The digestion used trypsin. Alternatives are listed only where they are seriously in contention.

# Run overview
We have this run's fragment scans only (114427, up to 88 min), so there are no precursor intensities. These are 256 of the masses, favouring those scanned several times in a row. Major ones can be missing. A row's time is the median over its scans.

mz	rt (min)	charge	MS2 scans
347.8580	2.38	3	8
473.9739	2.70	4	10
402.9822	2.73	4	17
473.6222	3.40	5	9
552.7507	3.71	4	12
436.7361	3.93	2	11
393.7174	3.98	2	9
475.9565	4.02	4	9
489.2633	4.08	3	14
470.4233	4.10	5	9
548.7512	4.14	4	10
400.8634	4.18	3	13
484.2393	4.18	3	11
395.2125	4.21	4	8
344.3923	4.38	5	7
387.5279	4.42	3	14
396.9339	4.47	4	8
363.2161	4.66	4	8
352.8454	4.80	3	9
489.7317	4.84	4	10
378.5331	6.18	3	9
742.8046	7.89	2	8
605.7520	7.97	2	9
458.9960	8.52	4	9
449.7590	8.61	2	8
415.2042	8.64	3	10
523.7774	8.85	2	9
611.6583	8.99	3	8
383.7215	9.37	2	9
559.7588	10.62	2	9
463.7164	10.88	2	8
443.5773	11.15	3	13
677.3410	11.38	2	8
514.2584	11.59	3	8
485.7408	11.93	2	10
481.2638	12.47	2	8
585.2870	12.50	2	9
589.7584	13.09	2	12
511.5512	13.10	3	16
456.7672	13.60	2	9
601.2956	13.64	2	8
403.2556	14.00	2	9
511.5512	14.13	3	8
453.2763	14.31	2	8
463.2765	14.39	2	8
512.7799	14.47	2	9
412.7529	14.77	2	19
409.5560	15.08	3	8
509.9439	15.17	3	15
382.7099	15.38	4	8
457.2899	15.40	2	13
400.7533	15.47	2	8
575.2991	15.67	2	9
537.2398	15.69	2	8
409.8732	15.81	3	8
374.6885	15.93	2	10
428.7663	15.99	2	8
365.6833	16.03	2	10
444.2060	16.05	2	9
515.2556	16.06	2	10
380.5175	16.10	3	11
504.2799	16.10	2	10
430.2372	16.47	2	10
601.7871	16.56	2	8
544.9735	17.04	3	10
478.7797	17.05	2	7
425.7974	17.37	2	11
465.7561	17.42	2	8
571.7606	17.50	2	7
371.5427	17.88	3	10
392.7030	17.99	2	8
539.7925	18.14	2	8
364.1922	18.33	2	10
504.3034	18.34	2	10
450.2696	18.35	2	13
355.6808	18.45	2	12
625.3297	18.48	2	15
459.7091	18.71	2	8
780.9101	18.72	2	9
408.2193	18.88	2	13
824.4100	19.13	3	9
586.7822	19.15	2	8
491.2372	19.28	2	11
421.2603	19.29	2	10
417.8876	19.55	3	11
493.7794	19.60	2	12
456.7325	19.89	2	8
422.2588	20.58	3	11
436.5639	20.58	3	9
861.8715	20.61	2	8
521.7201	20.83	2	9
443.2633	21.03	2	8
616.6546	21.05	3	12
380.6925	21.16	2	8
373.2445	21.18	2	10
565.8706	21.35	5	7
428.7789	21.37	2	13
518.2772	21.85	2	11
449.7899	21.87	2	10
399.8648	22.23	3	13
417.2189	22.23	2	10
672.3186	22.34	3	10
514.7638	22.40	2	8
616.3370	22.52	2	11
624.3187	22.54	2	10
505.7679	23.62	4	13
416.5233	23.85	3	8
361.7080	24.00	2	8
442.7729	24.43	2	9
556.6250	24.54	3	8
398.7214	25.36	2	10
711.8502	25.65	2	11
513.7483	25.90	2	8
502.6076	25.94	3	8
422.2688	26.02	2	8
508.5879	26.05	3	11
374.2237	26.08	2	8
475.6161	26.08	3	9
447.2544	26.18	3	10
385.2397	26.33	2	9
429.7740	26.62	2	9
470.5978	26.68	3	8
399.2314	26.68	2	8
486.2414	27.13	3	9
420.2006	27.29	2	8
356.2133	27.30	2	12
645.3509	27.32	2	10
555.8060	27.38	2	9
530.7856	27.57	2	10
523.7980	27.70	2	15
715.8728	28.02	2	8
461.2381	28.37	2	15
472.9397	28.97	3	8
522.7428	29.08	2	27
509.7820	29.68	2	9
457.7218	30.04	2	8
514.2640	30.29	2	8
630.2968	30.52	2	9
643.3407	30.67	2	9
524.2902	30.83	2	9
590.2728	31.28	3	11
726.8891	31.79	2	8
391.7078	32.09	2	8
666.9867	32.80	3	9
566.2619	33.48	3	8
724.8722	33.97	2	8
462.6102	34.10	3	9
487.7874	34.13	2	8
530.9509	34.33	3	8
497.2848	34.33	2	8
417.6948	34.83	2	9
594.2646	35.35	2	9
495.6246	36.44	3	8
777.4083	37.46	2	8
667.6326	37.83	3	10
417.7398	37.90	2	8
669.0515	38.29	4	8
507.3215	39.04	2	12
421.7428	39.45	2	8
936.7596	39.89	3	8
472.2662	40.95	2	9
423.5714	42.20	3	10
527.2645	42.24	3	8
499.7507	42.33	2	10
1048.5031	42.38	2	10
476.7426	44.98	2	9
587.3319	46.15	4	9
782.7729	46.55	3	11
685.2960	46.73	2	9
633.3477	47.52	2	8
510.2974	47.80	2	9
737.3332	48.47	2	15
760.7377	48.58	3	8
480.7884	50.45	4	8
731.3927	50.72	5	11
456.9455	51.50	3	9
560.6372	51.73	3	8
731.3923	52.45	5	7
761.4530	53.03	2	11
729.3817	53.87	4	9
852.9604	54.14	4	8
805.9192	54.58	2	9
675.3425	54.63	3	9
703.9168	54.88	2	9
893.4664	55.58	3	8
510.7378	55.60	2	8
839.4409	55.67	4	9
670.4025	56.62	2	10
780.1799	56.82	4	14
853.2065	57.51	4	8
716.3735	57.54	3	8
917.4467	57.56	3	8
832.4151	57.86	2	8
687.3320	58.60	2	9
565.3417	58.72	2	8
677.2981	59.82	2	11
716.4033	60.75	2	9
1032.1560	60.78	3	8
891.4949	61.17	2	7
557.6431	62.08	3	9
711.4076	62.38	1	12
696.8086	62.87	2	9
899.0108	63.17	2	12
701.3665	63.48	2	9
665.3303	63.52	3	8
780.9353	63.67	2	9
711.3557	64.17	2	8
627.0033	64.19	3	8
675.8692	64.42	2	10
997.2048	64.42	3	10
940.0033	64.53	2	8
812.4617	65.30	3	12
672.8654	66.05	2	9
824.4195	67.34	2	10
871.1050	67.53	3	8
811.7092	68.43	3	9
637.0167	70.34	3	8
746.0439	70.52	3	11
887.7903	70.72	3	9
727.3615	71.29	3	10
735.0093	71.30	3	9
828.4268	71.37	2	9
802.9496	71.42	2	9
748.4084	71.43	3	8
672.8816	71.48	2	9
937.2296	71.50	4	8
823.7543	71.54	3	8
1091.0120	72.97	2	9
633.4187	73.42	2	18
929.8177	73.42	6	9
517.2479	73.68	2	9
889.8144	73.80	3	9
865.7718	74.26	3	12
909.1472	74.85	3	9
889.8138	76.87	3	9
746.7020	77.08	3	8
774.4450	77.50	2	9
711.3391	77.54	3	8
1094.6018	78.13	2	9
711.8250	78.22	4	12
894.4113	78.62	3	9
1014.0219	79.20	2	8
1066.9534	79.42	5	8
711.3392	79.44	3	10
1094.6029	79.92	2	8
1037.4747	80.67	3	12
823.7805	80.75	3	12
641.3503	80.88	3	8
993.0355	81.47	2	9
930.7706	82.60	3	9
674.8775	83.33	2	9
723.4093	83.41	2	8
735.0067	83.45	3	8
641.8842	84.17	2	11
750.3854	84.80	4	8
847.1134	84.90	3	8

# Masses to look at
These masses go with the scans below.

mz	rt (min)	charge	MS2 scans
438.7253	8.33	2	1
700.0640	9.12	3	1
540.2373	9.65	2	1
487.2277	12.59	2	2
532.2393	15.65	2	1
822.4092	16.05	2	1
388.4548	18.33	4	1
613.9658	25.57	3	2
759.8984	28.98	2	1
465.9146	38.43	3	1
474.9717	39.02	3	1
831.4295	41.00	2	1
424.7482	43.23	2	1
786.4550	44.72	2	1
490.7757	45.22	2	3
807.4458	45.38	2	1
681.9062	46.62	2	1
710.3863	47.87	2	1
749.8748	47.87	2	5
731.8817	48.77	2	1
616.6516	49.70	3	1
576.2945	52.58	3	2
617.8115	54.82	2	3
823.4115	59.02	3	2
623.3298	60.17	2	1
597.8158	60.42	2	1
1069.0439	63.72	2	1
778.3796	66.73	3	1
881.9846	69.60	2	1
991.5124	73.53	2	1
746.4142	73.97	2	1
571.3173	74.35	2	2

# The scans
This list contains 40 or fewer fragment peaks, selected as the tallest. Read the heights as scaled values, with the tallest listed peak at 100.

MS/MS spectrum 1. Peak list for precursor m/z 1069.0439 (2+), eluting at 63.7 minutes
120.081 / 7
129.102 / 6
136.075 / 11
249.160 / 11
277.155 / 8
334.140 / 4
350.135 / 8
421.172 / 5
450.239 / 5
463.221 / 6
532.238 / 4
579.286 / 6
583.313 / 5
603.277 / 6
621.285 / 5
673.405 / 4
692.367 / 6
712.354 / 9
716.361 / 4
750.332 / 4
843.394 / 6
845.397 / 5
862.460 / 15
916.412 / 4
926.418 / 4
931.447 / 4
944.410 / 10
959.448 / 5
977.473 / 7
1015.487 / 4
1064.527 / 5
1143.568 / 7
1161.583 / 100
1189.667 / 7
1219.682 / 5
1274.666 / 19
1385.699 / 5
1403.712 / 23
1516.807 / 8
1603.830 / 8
Ions assigned: y1-H2O+ at 129.102 | immonium Y at 136.075 | a2+ at 249.160 | b2+ at 277.155 | int(YAD) at 350.135 | int(YADA) at 421.172 | y4+ at 450.239 | b4+ at 463.221 | y5+ at 579.286 | int(PSDGLL) at 583.313 | b6-H2O+ at 603.277 | b6+ at 621.285 | y6+ at 692.367 | b7-H2O+ at 716.361 | b8-H2O+ at 845.397 | y8+ at 862.460 | y10+ at 1064.527 | y11-H2O+ at 1143.568 | y11+ at 1161.583 | y12+ at 1274.666 | y13-H2O+ at 1385.699 | y13+ at 1403.712 | y14+ at 1516.807 | y15+ at 1603.830
Proposed peptide: LYADASIEIPSDGLLEMTAK
Est. probability: 0.99

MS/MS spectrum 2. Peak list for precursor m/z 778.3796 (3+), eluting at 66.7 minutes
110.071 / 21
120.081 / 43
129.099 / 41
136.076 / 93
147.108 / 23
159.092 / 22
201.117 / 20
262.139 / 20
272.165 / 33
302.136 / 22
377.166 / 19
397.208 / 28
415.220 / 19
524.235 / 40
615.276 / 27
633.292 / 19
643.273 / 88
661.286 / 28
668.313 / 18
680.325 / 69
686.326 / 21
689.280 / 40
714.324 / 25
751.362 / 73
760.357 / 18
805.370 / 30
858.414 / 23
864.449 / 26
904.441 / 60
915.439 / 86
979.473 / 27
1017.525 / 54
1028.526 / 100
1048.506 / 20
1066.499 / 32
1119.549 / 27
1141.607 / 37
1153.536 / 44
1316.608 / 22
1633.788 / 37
Ions assigned: immonium F at 120.081 | immonium Y at 136.076 | y2+ at 262.139 | y3+ at 377.166 | y4+ at 524.235 | y6+ at 680.325 | y7+ at 751.362 | b7+ at 805.370 | y8+ at 864.449 | b8+ at 904.441 | y9+ at 979.473 | b9+ at 1017.525 | y10+ at 1066.499 | y11+ at 1153.536 | y12+ at 1316.608
Proposed peptide: AKFDVDEVLYSSDLAGVFDDK
Est. probability: 0.99

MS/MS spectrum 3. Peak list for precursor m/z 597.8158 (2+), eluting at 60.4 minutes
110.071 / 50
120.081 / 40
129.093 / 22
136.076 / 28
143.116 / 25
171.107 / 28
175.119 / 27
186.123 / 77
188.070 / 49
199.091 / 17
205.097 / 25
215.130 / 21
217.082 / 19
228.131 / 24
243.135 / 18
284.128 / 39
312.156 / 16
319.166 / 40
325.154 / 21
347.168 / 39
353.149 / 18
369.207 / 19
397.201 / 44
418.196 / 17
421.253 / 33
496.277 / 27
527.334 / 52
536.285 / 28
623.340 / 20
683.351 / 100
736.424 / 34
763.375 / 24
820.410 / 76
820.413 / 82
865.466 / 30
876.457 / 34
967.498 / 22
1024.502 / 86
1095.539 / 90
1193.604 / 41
Ions assigned: immonium F at 120.081 | b2+ at 217.082 | b3-H2O+ at 312.156 | y5+ at 623.340 | y6+ at 736.424 | y7+ at 865.466
Proposed peptide: DTLEIFDLTK
Est. probability: 0.90

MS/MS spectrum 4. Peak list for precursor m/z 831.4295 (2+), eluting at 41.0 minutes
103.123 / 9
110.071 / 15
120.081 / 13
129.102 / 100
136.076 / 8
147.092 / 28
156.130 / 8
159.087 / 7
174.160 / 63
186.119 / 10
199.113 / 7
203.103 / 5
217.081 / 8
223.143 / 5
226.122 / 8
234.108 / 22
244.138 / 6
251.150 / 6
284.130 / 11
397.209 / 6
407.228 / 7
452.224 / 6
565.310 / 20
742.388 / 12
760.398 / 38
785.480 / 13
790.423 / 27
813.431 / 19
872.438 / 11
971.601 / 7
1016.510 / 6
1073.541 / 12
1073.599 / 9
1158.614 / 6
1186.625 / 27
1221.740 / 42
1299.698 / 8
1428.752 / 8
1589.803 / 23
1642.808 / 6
Ions assigned: immonium H at 110.071 | y2-NH3+ at 217.081 | y2+ at 234.108 | int(PEGL) at 397.209 | b5+ at 452.224 | b6+ at 565.310 | b8+ at 790.423 | y8+ at 872.438 | b10+ at 1016.510 | b11+ at 1073.541 | b12+ at 1186.625 | b13+ at 1299.698 | b14+ at 1428.752
Proposed peptide: GTVHGLPQPEGLLESQ
Est. probability: 0.99

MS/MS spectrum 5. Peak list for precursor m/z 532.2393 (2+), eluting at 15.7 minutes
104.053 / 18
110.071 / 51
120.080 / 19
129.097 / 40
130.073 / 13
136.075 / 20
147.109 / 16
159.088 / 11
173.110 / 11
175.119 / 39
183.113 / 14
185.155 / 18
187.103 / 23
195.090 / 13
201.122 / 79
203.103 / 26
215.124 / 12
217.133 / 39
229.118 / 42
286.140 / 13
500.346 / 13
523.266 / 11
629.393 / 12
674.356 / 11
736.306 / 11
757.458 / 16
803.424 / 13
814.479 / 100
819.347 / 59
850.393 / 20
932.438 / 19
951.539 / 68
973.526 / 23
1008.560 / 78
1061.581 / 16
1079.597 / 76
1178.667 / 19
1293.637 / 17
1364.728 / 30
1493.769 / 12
Ions assigned: immonium M at 104.053 | y1+ at 175.119 | a2+ at 217.133 | y7+ at 819.347 | y8+ at 932.438
Proposed peptide: MLGDDIEDR
Est. probability: 0.90
Probable co-eluting peptide: VEADVAGHGQEVLIR, 3+, precursor 531.62. Ions: b2+ at 229.118 | y6+ at 757.458 | y7+ at 814.479 | y8+ at 951.539 | y9+ at 1008.560 | y10+ at 1079.597 | y11+ at 1178.667 | y13+ at 1364.728 | y14+ at 1493.769

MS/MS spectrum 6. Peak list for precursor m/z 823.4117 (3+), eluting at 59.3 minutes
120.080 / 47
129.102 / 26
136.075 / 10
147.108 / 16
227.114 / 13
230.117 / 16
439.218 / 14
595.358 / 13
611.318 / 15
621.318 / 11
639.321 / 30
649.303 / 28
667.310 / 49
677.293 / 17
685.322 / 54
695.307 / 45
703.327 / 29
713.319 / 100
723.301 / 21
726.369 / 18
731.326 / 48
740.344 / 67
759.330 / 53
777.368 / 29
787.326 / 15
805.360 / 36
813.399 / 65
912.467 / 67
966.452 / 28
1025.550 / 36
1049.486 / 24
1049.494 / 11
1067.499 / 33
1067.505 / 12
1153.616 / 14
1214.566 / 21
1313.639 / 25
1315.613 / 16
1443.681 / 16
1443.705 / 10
Ions assigned: immonium F at 120.080 | y1-H2O+ at 129.102 | immonium Y at 136.075 | y3+ at 439.218 | b5+ at 611.318 | y5-H2O+ at 621.318 | b11-H2O++ at 649.303 | y6+ at 726.369 | y7+ at 813.399 | y8+ at 912.467 | b8+ at 966.452 | y9+ at 1025.550 | b9-H2O+ at 1049.494 | b9+ at 1067.499 | y10+ at 1153.616 | b10+ at 1214.566 | b11+ at 1315.613 | b12+ at 1443.681
Proposed peptide: EDRPIEPETFTQLVSSSLYEK
Est. probability: 0.99

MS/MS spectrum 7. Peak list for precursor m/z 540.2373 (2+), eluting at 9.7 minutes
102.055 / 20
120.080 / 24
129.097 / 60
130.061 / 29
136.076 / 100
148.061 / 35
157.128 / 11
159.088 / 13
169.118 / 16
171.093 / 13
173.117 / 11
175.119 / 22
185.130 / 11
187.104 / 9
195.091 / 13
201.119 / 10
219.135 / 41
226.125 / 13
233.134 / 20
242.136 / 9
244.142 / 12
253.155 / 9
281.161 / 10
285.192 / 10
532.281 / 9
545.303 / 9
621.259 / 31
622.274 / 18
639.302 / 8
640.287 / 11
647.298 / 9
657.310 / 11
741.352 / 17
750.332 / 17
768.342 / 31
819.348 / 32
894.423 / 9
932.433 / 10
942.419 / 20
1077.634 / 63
Compared with scan 5, this peptide measures about 16.00 Da heavier. Recurring here: that scan's y1+, y7+ and y8+.
Ions assigned: immonium E at 102.055 | y1+ at 175.119 | a2+ at 233.134 | y5+ at 647.298 | y7+ at 819.348 | y8+ at 932.433
Proposed peptide: M[Oxidation]LGDDIEDR
Est. probability: 0.90

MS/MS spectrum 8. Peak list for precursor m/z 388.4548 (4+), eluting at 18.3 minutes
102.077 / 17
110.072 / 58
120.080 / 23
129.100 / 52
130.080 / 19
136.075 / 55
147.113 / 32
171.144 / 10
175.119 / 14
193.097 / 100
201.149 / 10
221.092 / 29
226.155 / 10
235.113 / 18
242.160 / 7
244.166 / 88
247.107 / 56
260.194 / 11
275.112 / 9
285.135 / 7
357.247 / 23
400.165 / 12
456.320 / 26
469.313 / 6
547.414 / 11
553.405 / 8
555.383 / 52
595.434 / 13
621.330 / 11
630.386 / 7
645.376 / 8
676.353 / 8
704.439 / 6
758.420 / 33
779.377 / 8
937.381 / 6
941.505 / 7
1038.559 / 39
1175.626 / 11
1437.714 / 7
Ions assigned: immonium H at 110.072 | immonium F at 120.080 | y1+ at 147.113 | y2+ at 260.194 | int(DFH) at 400.165 | y5+ at 630.386 | y8+ at 941.505 | y9+ at 1038.559 | y10+ at 1175.626 | y12+ at 1437.714
Proposed peptide: IDFHPSSHELQIK
Est. probability: 0.99

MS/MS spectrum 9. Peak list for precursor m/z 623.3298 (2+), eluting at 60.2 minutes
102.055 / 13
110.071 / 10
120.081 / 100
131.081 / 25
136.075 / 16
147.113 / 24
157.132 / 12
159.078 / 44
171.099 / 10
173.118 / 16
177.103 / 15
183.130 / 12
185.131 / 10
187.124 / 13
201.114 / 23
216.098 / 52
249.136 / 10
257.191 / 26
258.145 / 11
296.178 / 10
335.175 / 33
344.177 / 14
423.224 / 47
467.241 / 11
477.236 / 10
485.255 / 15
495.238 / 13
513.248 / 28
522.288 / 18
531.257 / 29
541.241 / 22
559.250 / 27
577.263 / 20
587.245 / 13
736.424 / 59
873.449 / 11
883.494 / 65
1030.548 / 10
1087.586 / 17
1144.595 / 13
Ions assigned: immonium E at 102.055 | immonium F at 120.081 | a2+ at 131.081 | y1+ at 147.113 | b2+ at 159.078 | b3+ at 216.098 | y2-H2O+ at 258.145 | y3+ at 423.224 | int(TVFE) at 477.236 | y4+ at 522.288 | y6+ at 736.424 | y7+ at 883.494 | y8+ at 1030.548 | y9+ at 1087.586 | y10+ at 1144.595
Proposed peptide: TGGFFITVFEK
Est. probability: 0.99

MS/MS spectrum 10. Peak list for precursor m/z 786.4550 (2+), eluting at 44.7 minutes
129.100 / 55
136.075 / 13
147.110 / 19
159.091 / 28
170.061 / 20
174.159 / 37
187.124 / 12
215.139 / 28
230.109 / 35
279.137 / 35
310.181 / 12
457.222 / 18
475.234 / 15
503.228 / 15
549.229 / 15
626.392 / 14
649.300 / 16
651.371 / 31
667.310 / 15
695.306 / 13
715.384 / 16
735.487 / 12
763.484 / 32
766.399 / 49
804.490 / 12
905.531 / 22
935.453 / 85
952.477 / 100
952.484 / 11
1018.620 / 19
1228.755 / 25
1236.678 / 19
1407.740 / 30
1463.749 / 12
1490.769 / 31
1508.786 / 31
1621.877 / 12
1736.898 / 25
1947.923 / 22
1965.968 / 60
Ions assigned: y1+ at 147.110 | b2+ at 230.109 | y8+ at 804.490 | y9+ at 905.531 | y10+ at 1018.620 | y12+ at 1228.755
Proposed peptide: TQNPIITGTSVISIK
Est. probability: 0.90

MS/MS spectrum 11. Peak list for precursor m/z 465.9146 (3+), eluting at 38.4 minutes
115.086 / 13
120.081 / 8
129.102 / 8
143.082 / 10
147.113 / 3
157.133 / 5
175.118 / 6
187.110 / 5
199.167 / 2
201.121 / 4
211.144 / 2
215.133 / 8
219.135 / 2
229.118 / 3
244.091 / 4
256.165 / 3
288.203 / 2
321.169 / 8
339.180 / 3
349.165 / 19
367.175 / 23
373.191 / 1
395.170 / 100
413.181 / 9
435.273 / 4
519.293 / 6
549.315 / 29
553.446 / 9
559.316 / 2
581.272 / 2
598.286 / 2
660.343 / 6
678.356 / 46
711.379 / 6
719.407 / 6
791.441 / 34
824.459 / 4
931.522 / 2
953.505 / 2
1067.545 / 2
Ions assigned: y1-H2O+ at 129.102 | y1+ at 147.113 | a2+ at 201.121 | b2+ at 229.118 | y5-NH3+ at 581.272 | y5+ at 598.286 | y6+ at 711.379 | y7+ at 824.459 | y8+ at 953.505 | y9+ at 1067.545
Proposed peptide: LDVNEILQHADK isolated at M+1
Est. probability: 0.90

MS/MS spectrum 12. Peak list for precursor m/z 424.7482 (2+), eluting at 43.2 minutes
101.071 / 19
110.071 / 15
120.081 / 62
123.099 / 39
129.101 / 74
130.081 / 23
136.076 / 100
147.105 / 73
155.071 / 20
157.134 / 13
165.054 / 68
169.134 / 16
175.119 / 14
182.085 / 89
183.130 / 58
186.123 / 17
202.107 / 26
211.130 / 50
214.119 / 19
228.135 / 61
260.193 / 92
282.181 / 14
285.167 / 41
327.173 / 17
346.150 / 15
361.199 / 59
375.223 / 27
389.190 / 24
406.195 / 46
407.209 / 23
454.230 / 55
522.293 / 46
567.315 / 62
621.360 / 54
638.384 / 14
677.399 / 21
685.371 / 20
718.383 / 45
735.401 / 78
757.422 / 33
Ions assigned: immonium F at 120.081 | y1-H2O+ at 129.101 | b2+ at 228.135 | y2+ at 260.193 | y3+ at 375.223 | y4+ at 522.293 | y5+ at 621.360 | y6-NH3+ at 718.383 | y6+ at 735.401
Proposed peptide: LNVFDLK
Est. probability: 0.99

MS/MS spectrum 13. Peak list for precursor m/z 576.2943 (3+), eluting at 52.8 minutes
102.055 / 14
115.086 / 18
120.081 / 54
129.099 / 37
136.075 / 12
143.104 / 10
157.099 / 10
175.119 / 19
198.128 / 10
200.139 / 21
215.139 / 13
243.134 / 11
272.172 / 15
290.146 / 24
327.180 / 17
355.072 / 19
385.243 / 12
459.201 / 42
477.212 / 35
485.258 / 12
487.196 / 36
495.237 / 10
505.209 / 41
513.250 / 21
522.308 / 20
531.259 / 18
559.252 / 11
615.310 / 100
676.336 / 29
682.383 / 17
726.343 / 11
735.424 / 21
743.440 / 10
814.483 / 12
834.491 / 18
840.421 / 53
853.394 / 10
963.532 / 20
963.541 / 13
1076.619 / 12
Ions assigned: immonium F at 120.081 | y1+ at 175.119 | a2+ at 200.139 | y2+ at 290.146 | y5+ at 615.310 | y6-NH3+ at 726.343 | y7+ at 840.421
Proposed peptide: NLVQN[Deamidated]GLFPQPLDDR
Est. probability: 0.60
Also possible: N[Deamidated]LVQNGLFPQPLDDR (0.10); something else (0.30)

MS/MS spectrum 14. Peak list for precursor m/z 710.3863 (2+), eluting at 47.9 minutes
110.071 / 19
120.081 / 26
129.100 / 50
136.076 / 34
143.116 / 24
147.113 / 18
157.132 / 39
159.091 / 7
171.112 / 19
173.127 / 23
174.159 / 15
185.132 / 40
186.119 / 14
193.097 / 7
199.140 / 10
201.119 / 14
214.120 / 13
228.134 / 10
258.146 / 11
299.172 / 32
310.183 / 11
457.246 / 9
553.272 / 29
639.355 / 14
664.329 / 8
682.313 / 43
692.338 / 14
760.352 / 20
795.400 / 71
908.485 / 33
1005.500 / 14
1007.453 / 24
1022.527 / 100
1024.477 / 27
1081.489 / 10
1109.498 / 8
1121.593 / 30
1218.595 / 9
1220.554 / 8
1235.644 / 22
Ions assigned: immonium Y at 136.076 | a2+ at 157.132 | b2+ at 185.132 | int(NV) at 214.120 | int(LN) at 228.134 | b3+ at 299.172 | y5+ at 553.272 | y6+ at 682.313 | y7+ at 795.400 | y8+ at 908.485 | y9-NH3+ at 1005.500 | y9+ at 1022.527 | y10+ at 1121.593 | y11+ at 1235.644
Proposed peptide: ALNVNLLEYTGGR
Est. probability: 0.99

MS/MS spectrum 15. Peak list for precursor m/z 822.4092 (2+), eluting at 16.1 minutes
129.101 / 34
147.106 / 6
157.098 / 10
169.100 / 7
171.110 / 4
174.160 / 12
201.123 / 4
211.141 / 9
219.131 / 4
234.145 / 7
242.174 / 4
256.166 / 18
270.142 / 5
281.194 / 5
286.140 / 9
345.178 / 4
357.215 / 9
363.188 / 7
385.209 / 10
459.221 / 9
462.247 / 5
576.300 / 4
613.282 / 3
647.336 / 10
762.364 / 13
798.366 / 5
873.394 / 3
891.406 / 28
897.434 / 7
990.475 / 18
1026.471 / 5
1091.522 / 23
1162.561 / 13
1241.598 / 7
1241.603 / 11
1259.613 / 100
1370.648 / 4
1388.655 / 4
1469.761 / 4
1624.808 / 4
Ions assigned: a2+ at 129.101 | b2+ at 157.098 | int(TV) at 201.123 | y2+ at 234.145 | b3+ at 256.166 | int(GVE) at 286.140 | y3-H2O+ at 345.178 | a4+ at 357.215 | y3+ at 363.188 | b4+ at 385.209 | y5+ at 576.300 | int(PATVED) at 613.282 | y6+ at 647.336 | y7+ at 762.364 | y8-H2O+ at 873.394 | y8+ at 891.406 | y9+ at 990.475 | y10+ at 1091.522 | y11+ at 1162.561 | y12-H2O+ at 1241.603 | y12+ at 1259.613 | y13-H2O+ at 1370.648 | y13+ at 1388.655
Proposed peptide: VGVEPATVEDANVESK
Est. probability: 0.99

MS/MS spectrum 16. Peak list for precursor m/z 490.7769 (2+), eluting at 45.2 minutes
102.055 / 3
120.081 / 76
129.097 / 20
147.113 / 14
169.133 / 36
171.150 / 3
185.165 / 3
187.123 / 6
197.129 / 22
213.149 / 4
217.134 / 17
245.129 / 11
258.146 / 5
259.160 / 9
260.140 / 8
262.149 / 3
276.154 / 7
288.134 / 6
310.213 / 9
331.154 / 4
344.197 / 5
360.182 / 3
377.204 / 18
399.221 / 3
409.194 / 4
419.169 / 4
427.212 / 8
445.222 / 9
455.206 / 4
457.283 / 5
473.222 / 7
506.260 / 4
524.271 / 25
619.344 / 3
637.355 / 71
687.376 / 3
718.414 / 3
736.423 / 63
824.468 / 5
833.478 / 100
Ions assigned: immonium E at 102.055 | immonium F at 120.081 | y1+ at 147.113 | int(PV-CO) at 169.133 | int(PV) at 197.129 | a2+ at 217.134 | b2+ at 245.129 | y2-H2O+ at 258.146 | y2+ at 276.154 | int(PVL) at 310.213 | b3+ at 344.197 | y3+ at 377.204 | b4+ at 457.283 | y4-H2O+ at 506.260 | y4+ at 524.271 | y5-H2O+ at 619.344 | y5+ at 637.355 | int(PVLFTE) at 687.376 | y6-H2O+ at 718.414 | y6+ at 736.423 | y7+ at 833.478
Proposed peptide: FPVLFTEK
Est. probability: 0.99

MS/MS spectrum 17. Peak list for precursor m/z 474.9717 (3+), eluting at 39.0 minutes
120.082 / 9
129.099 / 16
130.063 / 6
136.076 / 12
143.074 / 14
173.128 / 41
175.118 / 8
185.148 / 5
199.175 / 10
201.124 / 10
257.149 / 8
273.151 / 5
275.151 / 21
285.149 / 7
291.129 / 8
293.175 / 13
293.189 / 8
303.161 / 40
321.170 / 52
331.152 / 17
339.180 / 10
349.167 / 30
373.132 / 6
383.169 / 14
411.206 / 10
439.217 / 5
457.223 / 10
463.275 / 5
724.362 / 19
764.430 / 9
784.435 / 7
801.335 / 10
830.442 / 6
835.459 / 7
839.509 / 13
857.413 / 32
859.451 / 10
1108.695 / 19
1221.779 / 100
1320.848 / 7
Ions assigned: no assignments
Proposed peptide: unassigned

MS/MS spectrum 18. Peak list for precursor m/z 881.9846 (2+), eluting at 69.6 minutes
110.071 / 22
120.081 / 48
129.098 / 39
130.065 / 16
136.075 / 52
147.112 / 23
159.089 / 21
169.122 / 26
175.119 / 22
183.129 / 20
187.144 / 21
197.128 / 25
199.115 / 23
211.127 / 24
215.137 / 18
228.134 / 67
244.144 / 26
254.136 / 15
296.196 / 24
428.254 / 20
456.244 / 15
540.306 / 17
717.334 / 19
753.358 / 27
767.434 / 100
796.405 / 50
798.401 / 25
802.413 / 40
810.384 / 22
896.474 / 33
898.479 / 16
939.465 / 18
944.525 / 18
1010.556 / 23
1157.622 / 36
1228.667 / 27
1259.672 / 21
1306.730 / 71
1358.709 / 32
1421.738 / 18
Ions assigned: y1+ at 147.112 | b2+ at 228.134 | y4+ at 428.254 | b4+ at 456.244 | int(PESLI) at 540.306 | y7+ at 767.434 | y12+ at 1306.730 | y13+ at 1421.738
Proposed peptide: LNIDPESLIPELPSPK isolated at M+1
Est. probability: 0.80
Also possible: something else (0.20)

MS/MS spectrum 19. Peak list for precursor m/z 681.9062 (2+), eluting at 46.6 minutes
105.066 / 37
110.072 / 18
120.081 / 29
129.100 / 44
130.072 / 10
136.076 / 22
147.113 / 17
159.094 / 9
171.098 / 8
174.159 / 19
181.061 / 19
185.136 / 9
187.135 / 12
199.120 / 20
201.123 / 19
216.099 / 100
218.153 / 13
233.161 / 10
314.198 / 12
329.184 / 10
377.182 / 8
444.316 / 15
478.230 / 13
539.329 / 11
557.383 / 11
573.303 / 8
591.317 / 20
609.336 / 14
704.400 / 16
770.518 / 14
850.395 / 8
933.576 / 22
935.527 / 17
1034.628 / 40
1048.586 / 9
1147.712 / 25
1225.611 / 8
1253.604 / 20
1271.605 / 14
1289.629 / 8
Ions assigned: immonium Y at 136.076 | y1+ at 147.113 | y2-NH3+ at 201.123 | b2+ at 216.099 | y2+ at 218.153 | b3+ at 329.184 | int(YNV) at 377.182 | y4+ at 444.316 | int(TYNV) at 478.230 | y7+ at 770.518 | y8+ at 933.576 | y9+ at 1034.628 | y10+ at 1147.712
Proposed peptide: SQITYNVILIAK
Est. probability: 0.99

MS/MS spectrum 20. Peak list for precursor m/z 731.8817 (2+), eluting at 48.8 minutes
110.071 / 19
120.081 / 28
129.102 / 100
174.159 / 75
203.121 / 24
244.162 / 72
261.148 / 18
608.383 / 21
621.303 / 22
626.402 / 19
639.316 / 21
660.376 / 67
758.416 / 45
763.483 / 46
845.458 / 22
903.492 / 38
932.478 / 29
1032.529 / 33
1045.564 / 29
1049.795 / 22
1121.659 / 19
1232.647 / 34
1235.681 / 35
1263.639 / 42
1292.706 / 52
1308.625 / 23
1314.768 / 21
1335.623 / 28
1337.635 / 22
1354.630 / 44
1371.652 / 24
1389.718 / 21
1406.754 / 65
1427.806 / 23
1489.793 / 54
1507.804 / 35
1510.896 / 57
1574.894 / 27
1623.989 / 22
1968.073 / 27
Ions assigned: a2+ at 203.121 | y9+ at 903.492 | y10+ at 1032.529 | y12+ at 1232.647
Proposed peptide: MVSLEGTLLADSAR
Est. probability: 0.60
Also possible: something else (0.40)

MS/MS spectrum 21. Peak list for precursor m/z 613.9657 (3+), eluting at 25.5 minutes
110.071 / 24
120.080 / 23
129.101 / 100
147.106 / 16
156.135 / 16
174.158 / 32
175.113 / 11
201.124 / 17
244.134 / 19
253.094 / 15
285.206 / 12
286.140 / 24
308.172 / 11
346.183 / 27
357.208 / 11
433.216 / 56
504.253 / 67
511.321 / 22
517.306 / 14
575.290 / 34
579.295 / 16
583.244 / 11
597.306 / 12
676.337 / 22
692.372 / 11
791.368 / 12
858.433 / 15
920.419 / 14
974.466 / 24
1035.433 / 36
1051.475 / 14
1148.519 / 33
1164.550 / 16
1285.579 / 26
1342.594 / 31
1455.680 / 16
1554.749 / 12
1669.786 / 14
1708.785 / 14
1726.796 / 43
Ions assigned: immonium H at 110.071 | b3+ at 286.140 | int(LGH) at 308.172 | y4+ at 346.183 | y5+ at 433.216 | y6+ at 504.253 | y7+ at 575.290 | y8+ at 676.337 | b7+ at 692.372 | y9+ at 791.368 | y11+ at 1035.433 | y12+ at 1148.519 | b11+ at 1164.550 | y13+ at 1285.579 | y14+ at 1342.594 | y15+ at 1455.680 | y16+ at 1554.749 | y17+ at 1669.786 | y18-H2O+ at 1708.785 | y18+ at 1726.796
Proposed peptide: IGDVLGHLDEDTAASGGGR
Est. probability: 0.99

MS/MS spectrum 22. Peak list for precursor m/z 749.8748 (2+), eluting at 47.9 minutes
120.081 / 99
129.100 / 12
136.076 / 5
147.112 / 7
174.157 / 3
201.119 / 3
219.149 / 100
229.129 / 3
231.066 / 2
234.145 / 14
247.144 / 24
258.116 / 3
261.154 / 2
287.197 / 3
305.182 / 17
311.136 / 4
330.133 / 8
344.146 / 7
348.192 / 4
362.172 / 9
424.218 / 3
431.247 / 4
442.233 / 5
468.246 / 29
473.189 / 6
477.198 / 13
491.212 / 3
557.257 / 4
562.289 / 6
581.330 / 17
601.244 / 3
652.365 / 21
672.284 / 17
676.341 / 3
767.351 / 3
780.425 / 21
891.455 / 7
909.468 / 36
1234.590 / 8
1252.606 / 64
Ions assigned: immonium F at 120.081 | immonium Y at 136.076 | y1+ at 147.112 | a2+ at 219.149 | y2+ at 234.145 | b2+ at 247.144 | y3+ at 305.182 | int(DDL) at 344.146 | int(ALY) at 348.192 | b3+ at 362.172 | int(LEQA) at 442.233 | y4+ at 468.246 | int(DDLE) at 473.189 | b4+ at 477.198 | y5+ at 581.330 | y6+ at 652.365 | y12++ at 676.341 | y7+ at 780.425 | y8-H2O+ at 891.455 | y8+ at 909.468 | y11-H2O+ at 1234.590 | y11+ at 1252.606
Proposed peptide: FVDDLEQALYASK
Est. probability: 0.99

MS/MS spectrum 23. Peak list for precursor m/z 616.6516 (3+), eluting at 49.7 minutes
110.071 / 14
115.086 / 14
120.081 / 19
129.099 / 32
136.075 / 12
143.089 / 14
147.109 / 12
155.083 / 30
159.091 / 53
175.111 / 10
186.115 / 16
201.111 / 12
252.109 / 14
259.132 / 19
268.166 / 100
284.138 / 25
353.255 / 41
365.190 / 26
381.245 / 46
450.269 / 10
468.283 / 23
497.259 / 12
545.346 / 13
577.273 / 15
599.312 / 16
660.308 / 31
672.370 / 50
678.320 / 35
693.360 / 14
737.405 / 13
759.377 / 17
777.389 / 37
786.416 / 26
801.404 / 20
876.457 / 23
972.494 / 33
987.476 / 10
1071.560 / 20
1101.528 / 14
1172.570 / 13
Ions assigned: immonium H at 110.071 | immonium W at 159.091 | y3-H2O++ at 186.115 | b2+ at 252.109 | y2-NH3+ at 259.132 | int(PW) at 284.138 | b3+ at 365.190 | b5+ at 577.273 | b6-H2O+ at 660.308 | y5+ at 672.370 | b6+ at 678.320 | b7-H2O+ at 759.377 | b7+ at 777.389 | y6+ at 786.416 | b8+ at 876.457 | y7+ at 972.494 | y8+ at 1071.560
Proposed peptide: HNLPDTVVWNPWIEK
Est. probability: 0.99

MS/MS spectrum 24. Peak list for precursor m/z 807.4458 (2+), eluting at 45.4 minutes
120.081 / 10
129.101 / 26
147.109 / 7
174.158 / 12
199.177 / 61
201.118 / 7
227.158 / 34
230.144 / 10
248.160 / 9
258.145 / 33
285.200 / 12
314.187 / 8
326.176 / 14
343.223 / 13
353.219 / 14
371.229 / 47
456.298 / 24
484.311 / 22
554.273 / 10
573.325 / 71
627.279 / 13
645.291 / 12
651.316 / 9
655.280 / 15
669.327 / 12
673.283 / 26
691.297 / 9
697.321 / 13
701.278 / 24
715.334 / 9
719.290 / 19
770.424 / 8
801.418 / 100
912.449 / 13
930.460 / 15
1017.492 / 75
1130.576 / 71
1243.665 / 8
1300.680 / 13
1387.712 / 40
Ions assigned: y1-H2O+ at 129.101 | y2+ at 248.160 | int(ISG) at 258.145 | b4-H2O+ at 353.219 | b4+ at 371.229 | b5+ at 484.311 | y5+ at 573.325 | y7+ at 801.418 | y8-H2O+ at 912.449 | y8+ at 930.460 | y9+ at 1017.492 | y10+ at 1130.576 | y11+ at 1243.665 | y12+ at 1300.680 | y13+ at 1387.712
Proposed peptide: LISGIISEPMPEVTK
Est. probability: 0.99

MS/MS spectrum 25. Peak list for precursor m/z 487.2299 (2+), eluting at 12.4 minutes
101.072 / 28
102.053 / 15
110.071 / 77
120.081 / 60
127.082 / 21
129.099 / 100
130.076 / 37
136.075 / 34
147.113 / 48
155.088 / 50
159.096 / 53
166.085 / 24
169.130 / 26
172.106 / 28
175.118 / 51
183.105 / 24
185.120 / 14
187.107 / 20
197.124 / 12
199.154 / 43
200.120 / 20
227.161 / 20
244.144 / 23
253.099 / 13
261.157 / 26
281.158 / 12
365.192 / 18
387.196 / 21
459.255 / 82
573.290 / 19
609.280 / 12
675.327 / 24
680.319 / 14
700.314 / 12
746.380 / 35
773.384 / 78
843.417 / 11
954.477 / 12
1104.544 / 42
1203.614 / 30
Ions assigned: immonium Q at 101.072 | immonium H at 110.071 | immonium F at 120.081 | y1+ at 166.085 | b3+ at 365.192 | b5+ at 609.280 | b6+ at 680.319
Proposed peptide: NLHPM[Oxidation]AQF
Est. probability: 0.55
Also possible: something else (0.45)

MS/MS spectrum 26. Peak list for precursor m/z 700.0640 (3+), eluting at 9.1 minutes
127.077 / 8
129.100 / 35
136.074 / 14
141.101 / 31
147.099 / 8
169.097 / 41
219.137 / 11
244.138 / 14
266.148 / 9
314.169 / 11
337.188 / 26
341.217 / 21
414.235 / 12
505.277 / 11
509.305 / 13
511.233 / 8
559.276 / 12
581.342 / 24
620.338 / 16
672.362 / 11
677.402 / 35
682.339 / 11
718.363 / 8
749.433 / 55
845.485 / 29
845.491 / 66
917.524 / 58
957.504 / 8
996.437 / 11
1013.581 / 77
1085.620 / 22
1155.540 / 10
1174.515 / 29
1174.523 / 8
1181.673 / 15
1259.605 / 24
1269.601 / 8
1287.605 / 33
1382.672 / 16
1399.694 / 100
Ions assigned: int(PAP) at 266.148 | int(APAP) at 337.188 | y3+ at 341.217 | int(PAPAPA) at 505.277 | y5+ at 509.305 | b7+ at 581.342 | y7+ at 677.402 | b9+ at 749.433 | y9+ at 845.485 | b11+ at 917.524 | y11+ at 1013.581 | b13+ at 1085.620 | y13+ at 1181.673
Proposed peptide: KPAAAAAPAPAPAPAPAPAPAPPK
Est. probability: 0.90

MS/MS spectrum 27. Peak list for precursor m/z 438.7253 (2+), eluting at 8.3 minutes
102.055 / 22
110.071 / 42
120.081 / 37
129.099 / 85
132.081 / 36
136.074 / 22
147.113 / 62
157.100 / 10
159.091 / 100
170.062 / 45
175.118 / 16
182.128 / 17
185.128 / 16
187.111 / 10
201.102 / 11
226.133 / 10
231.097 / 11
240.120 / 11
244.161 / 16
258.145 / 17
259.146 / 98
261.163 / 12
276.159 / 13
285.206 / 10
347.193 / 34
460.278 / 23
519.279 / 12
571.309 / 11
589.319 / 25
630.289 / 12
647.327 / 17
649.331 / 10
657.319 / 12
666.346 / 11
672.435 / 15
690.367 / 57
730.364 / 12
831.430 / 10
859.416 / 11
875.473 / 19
Ions assigned: immonium E at 102.055 | y1+ at 147.113 | immonium W at 159.091 | y2-H2O+ at 258.145 | y2+ at 276.159 | y3+ at 347.193 | y4+ at 460.278 | y5-H2O+ at 571.309 | y5+ at 589.319 | y6+ at 690.367
Proposed peptide: WTEIAEK
Est. probability: 0.99

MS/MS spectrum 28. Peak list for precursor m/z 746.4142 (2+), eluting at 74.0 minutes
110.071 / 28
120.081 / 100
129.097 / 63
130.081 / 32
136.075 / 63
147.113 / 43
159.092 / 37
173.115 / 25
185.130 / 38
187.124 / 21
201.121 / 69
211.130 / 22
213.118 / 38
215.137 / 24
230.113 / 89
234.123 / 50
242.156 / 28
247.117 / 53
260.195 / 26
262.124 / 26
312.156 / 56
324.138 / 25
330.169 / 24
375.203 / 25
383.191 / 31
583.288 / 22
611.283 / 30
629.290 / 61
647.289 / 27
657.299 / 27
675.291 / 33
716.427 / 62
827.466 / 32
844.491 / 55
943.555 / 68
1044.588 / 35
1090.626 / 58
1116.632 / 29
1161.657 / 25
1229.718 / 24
Ions assigned: immonium F at 120.081 | y1+ at 147.113 | a2+ at 201.121 | y2+ at 260.195 | b3-H2O+ at 312.156 | b3+ at 330.169 | int(FVQ) at 375.203 | b4-H2O+ at 383.191 | y7+ at 716.427 | y8-NH3+ at 827.466 | y8+ at 844.491 | y9+ at 943.555 | y10+ at 1090.626 | y11+ at 1161.657
Proposed peptide: DLTAFVQGAQSLIK isolated at M+1
Est. probability: 0.99

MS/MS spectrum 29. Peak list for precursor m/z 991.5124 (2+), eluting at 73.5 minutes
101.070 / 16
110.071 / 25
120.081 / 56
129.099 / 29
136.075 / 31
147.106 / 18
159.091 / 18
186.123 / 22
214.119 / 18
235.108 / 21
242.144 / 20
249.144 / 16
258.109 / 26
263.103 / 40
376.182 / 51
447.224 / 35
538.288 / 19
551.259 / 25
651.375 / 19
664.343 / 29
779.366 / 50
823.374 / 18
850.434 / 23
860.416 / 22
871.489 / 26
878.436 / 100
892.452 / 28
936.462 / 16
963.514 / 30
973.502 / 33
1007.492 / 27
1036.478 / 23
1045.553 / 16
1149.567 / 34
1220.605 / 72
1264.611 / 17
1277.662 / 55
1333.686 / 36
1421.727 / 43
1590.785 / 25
Ions assigned: immonium F at 120.081 | immonium Y at 136.075 | a2+ at 235.108 | b2+ at 263.103 | b3+ at 376.182 | b4+ at 447.224 | y4+ at 538.288 | y5+ at 651.375 | y11+ at 1277.662 | y13+ at 1421.727
Proposed peptide: DFIALGSPDSDVIIYDLK isolated at M+1
Est. probability: 0.90

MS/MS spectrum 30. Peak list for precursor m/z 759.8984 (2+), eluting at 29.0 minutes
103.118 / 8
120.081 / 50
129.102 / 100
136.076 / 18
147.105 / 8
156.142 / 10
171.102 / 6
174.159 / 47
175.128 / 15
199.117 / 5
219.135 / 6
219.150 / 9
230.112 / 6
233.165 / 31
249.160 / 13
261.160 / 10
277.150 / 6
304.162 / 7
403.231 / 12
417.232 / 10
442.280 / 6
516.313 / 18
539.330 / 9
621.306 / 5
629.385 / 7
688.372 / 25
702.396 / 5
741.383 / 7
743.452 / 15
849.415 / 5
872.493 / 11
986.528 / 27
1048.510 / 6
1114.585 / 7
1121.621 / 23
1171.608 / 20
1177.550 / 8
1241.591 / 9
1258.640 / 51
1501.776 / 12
Ions assigned: immonium F at 120.081 | a2+ at 233.165 | b2+ at 261.160 | y2+ at 304.162 | y3+ at 403.231 | y4+ at 516.313 | y11-NH3++ at 621.306 | y7+ at 872.493 | y8+ at 986.528 | y9+ at 1114.585 | y10+ at 1171.608 | y11+ at 1258.640
Proposed peptide: FLSGQNENIIVER
Est. probability: 0.99

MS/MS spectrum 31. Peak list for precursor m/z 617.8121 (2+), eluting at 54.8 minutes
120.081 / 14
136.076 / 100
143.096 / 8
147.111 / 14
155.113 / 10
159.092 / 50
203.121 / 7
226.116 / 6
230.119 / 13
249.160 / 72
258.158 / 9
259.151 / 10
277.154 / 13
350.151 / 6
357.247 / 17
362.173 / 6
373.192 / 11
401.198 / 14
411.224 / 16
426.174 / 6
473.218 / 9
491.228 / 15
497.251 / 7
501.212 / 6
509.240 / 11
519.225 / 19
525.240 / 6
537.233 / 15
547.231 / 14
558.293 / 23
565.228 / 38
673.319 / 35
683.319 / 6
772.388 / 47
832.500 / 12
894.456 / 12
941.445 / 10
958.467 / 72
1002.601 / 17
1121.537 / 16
Ions assigned: immonium F at 120.081 | immonium Y at 136.076 | y1+ at 147.111 | immonium W at 159.092 | a2+ at 249.160 | b2+ at 277.154 | int(YW) at 350.151 | int(VDF) at 362.173 | y3+ at 411.224 | y4+ at 558.293 | y5+ at 673.319 | y6+ at 772.388 | y7-NH3+ at 941.445 | y7+ at 958.467 | y8+ at 1121.537
Proposed peptide: LYWVDFYTK
Est. probability: 0.99

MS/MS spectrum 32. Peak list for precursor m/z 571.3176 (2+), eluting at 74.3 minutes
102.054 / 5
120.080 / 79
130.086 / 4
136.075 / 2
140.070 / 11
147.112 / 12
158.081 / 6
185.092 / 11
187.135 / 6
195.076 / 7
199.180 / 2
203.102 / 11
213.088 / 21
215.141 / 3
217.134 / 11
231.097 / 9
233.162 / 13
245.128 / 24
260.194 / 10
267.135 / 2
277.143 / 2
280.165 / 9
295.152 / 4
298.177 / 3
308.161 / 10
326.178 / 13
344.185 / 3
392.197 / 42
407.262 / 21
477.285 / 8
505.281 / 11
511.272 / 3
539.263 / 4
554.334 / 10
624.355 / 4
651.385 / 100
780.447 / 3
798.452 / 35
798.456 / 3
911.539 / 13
Ions assigned: a1+ at 102.054 | immonium F at 120.080 | y1-NH3+ at 130.086 | y1+ at 147.112 | a2+ at 203.102 | b2-H2O+ at 213.088 | int(FP-CO) at 217.134 | b2+ at 231.097 | int(FP) at 245.128 | y2+ at 260.194 | b3+ at 344.185 | int(FPF) at 392.197 | y3+ at 407.262 | int(LFPF) at 505.281 | int(FPFF) at 539.263 | y4+ at 554.334 | y5+ at 651.385 | y6+ at 798.456 | y7+ at 911.539
Proposed peptide: ETLFPFFLK
Est. probability: 0.99

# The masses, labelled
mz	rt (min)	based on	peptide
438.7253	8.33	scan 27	WTEIAEK
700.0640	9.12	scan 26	KPAAAAAPAPAPAPAPAPAPAPPK
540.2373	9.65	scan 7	M[Oxidation]LGDDIEDR
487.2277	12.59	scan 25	NLHPM[Oxidation]AQF (uncertain)
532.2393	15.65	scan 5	MLGDDIEDR
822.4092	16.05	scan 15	VGVEPATVEDANVESK
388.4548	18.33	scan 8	IDFHPSSHELQIK
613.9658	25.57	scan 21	IGDVLGHLDEDTAASGGGR
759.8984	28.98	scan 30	FLSGQNENIIVER
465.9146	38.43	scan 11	LDVNEILQHADK isolated at M+1
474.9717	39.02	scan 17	unknown
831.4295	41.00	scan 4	GTVHGLPQPEGLLESQ
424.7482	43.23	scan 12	LNVFDLK
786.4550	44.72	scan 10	TQNPIITGTSVISIK
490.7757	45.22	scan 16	FPVLFTEK
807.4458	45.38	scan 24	LISGIISEPMPEVTK
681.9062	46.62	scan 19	SQITYNVILIAK
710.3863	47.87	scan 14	ALNVNLLEYTGGR
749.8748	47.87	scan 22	FVDDLEQALYASK
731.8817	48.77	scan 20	MVSLEGTLLADSAR (uncertain)
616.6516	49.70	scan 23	HNLPDTVVWNPWIEK
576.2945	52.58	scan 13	NLVQN[Deamidated]GLFPQPLDDR (uncertain)
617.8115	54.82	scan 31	LYWVDFYTK
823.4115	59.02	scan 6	EDRPIEPETFTQLVSSSLYEK
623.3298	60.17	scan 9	TGGFFITVFEK
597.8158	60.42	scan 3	DTLEIFDLTK
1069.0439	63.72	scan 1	LYADASIEIPSDGLLEMTAK
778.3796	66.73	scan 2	AKFDVDEVLYSSDLAGVFDDK
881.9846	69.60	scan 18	LNIDPESLIPELPSPK isolated at M+1 (uncertain)
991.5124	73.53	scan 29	DFIALGSPDSDVIIYDLK isolated at M+1
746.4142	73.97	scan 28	DLTAFVQGAQSLIK isolated at M+1
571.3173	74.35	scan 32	ETLFPFFLK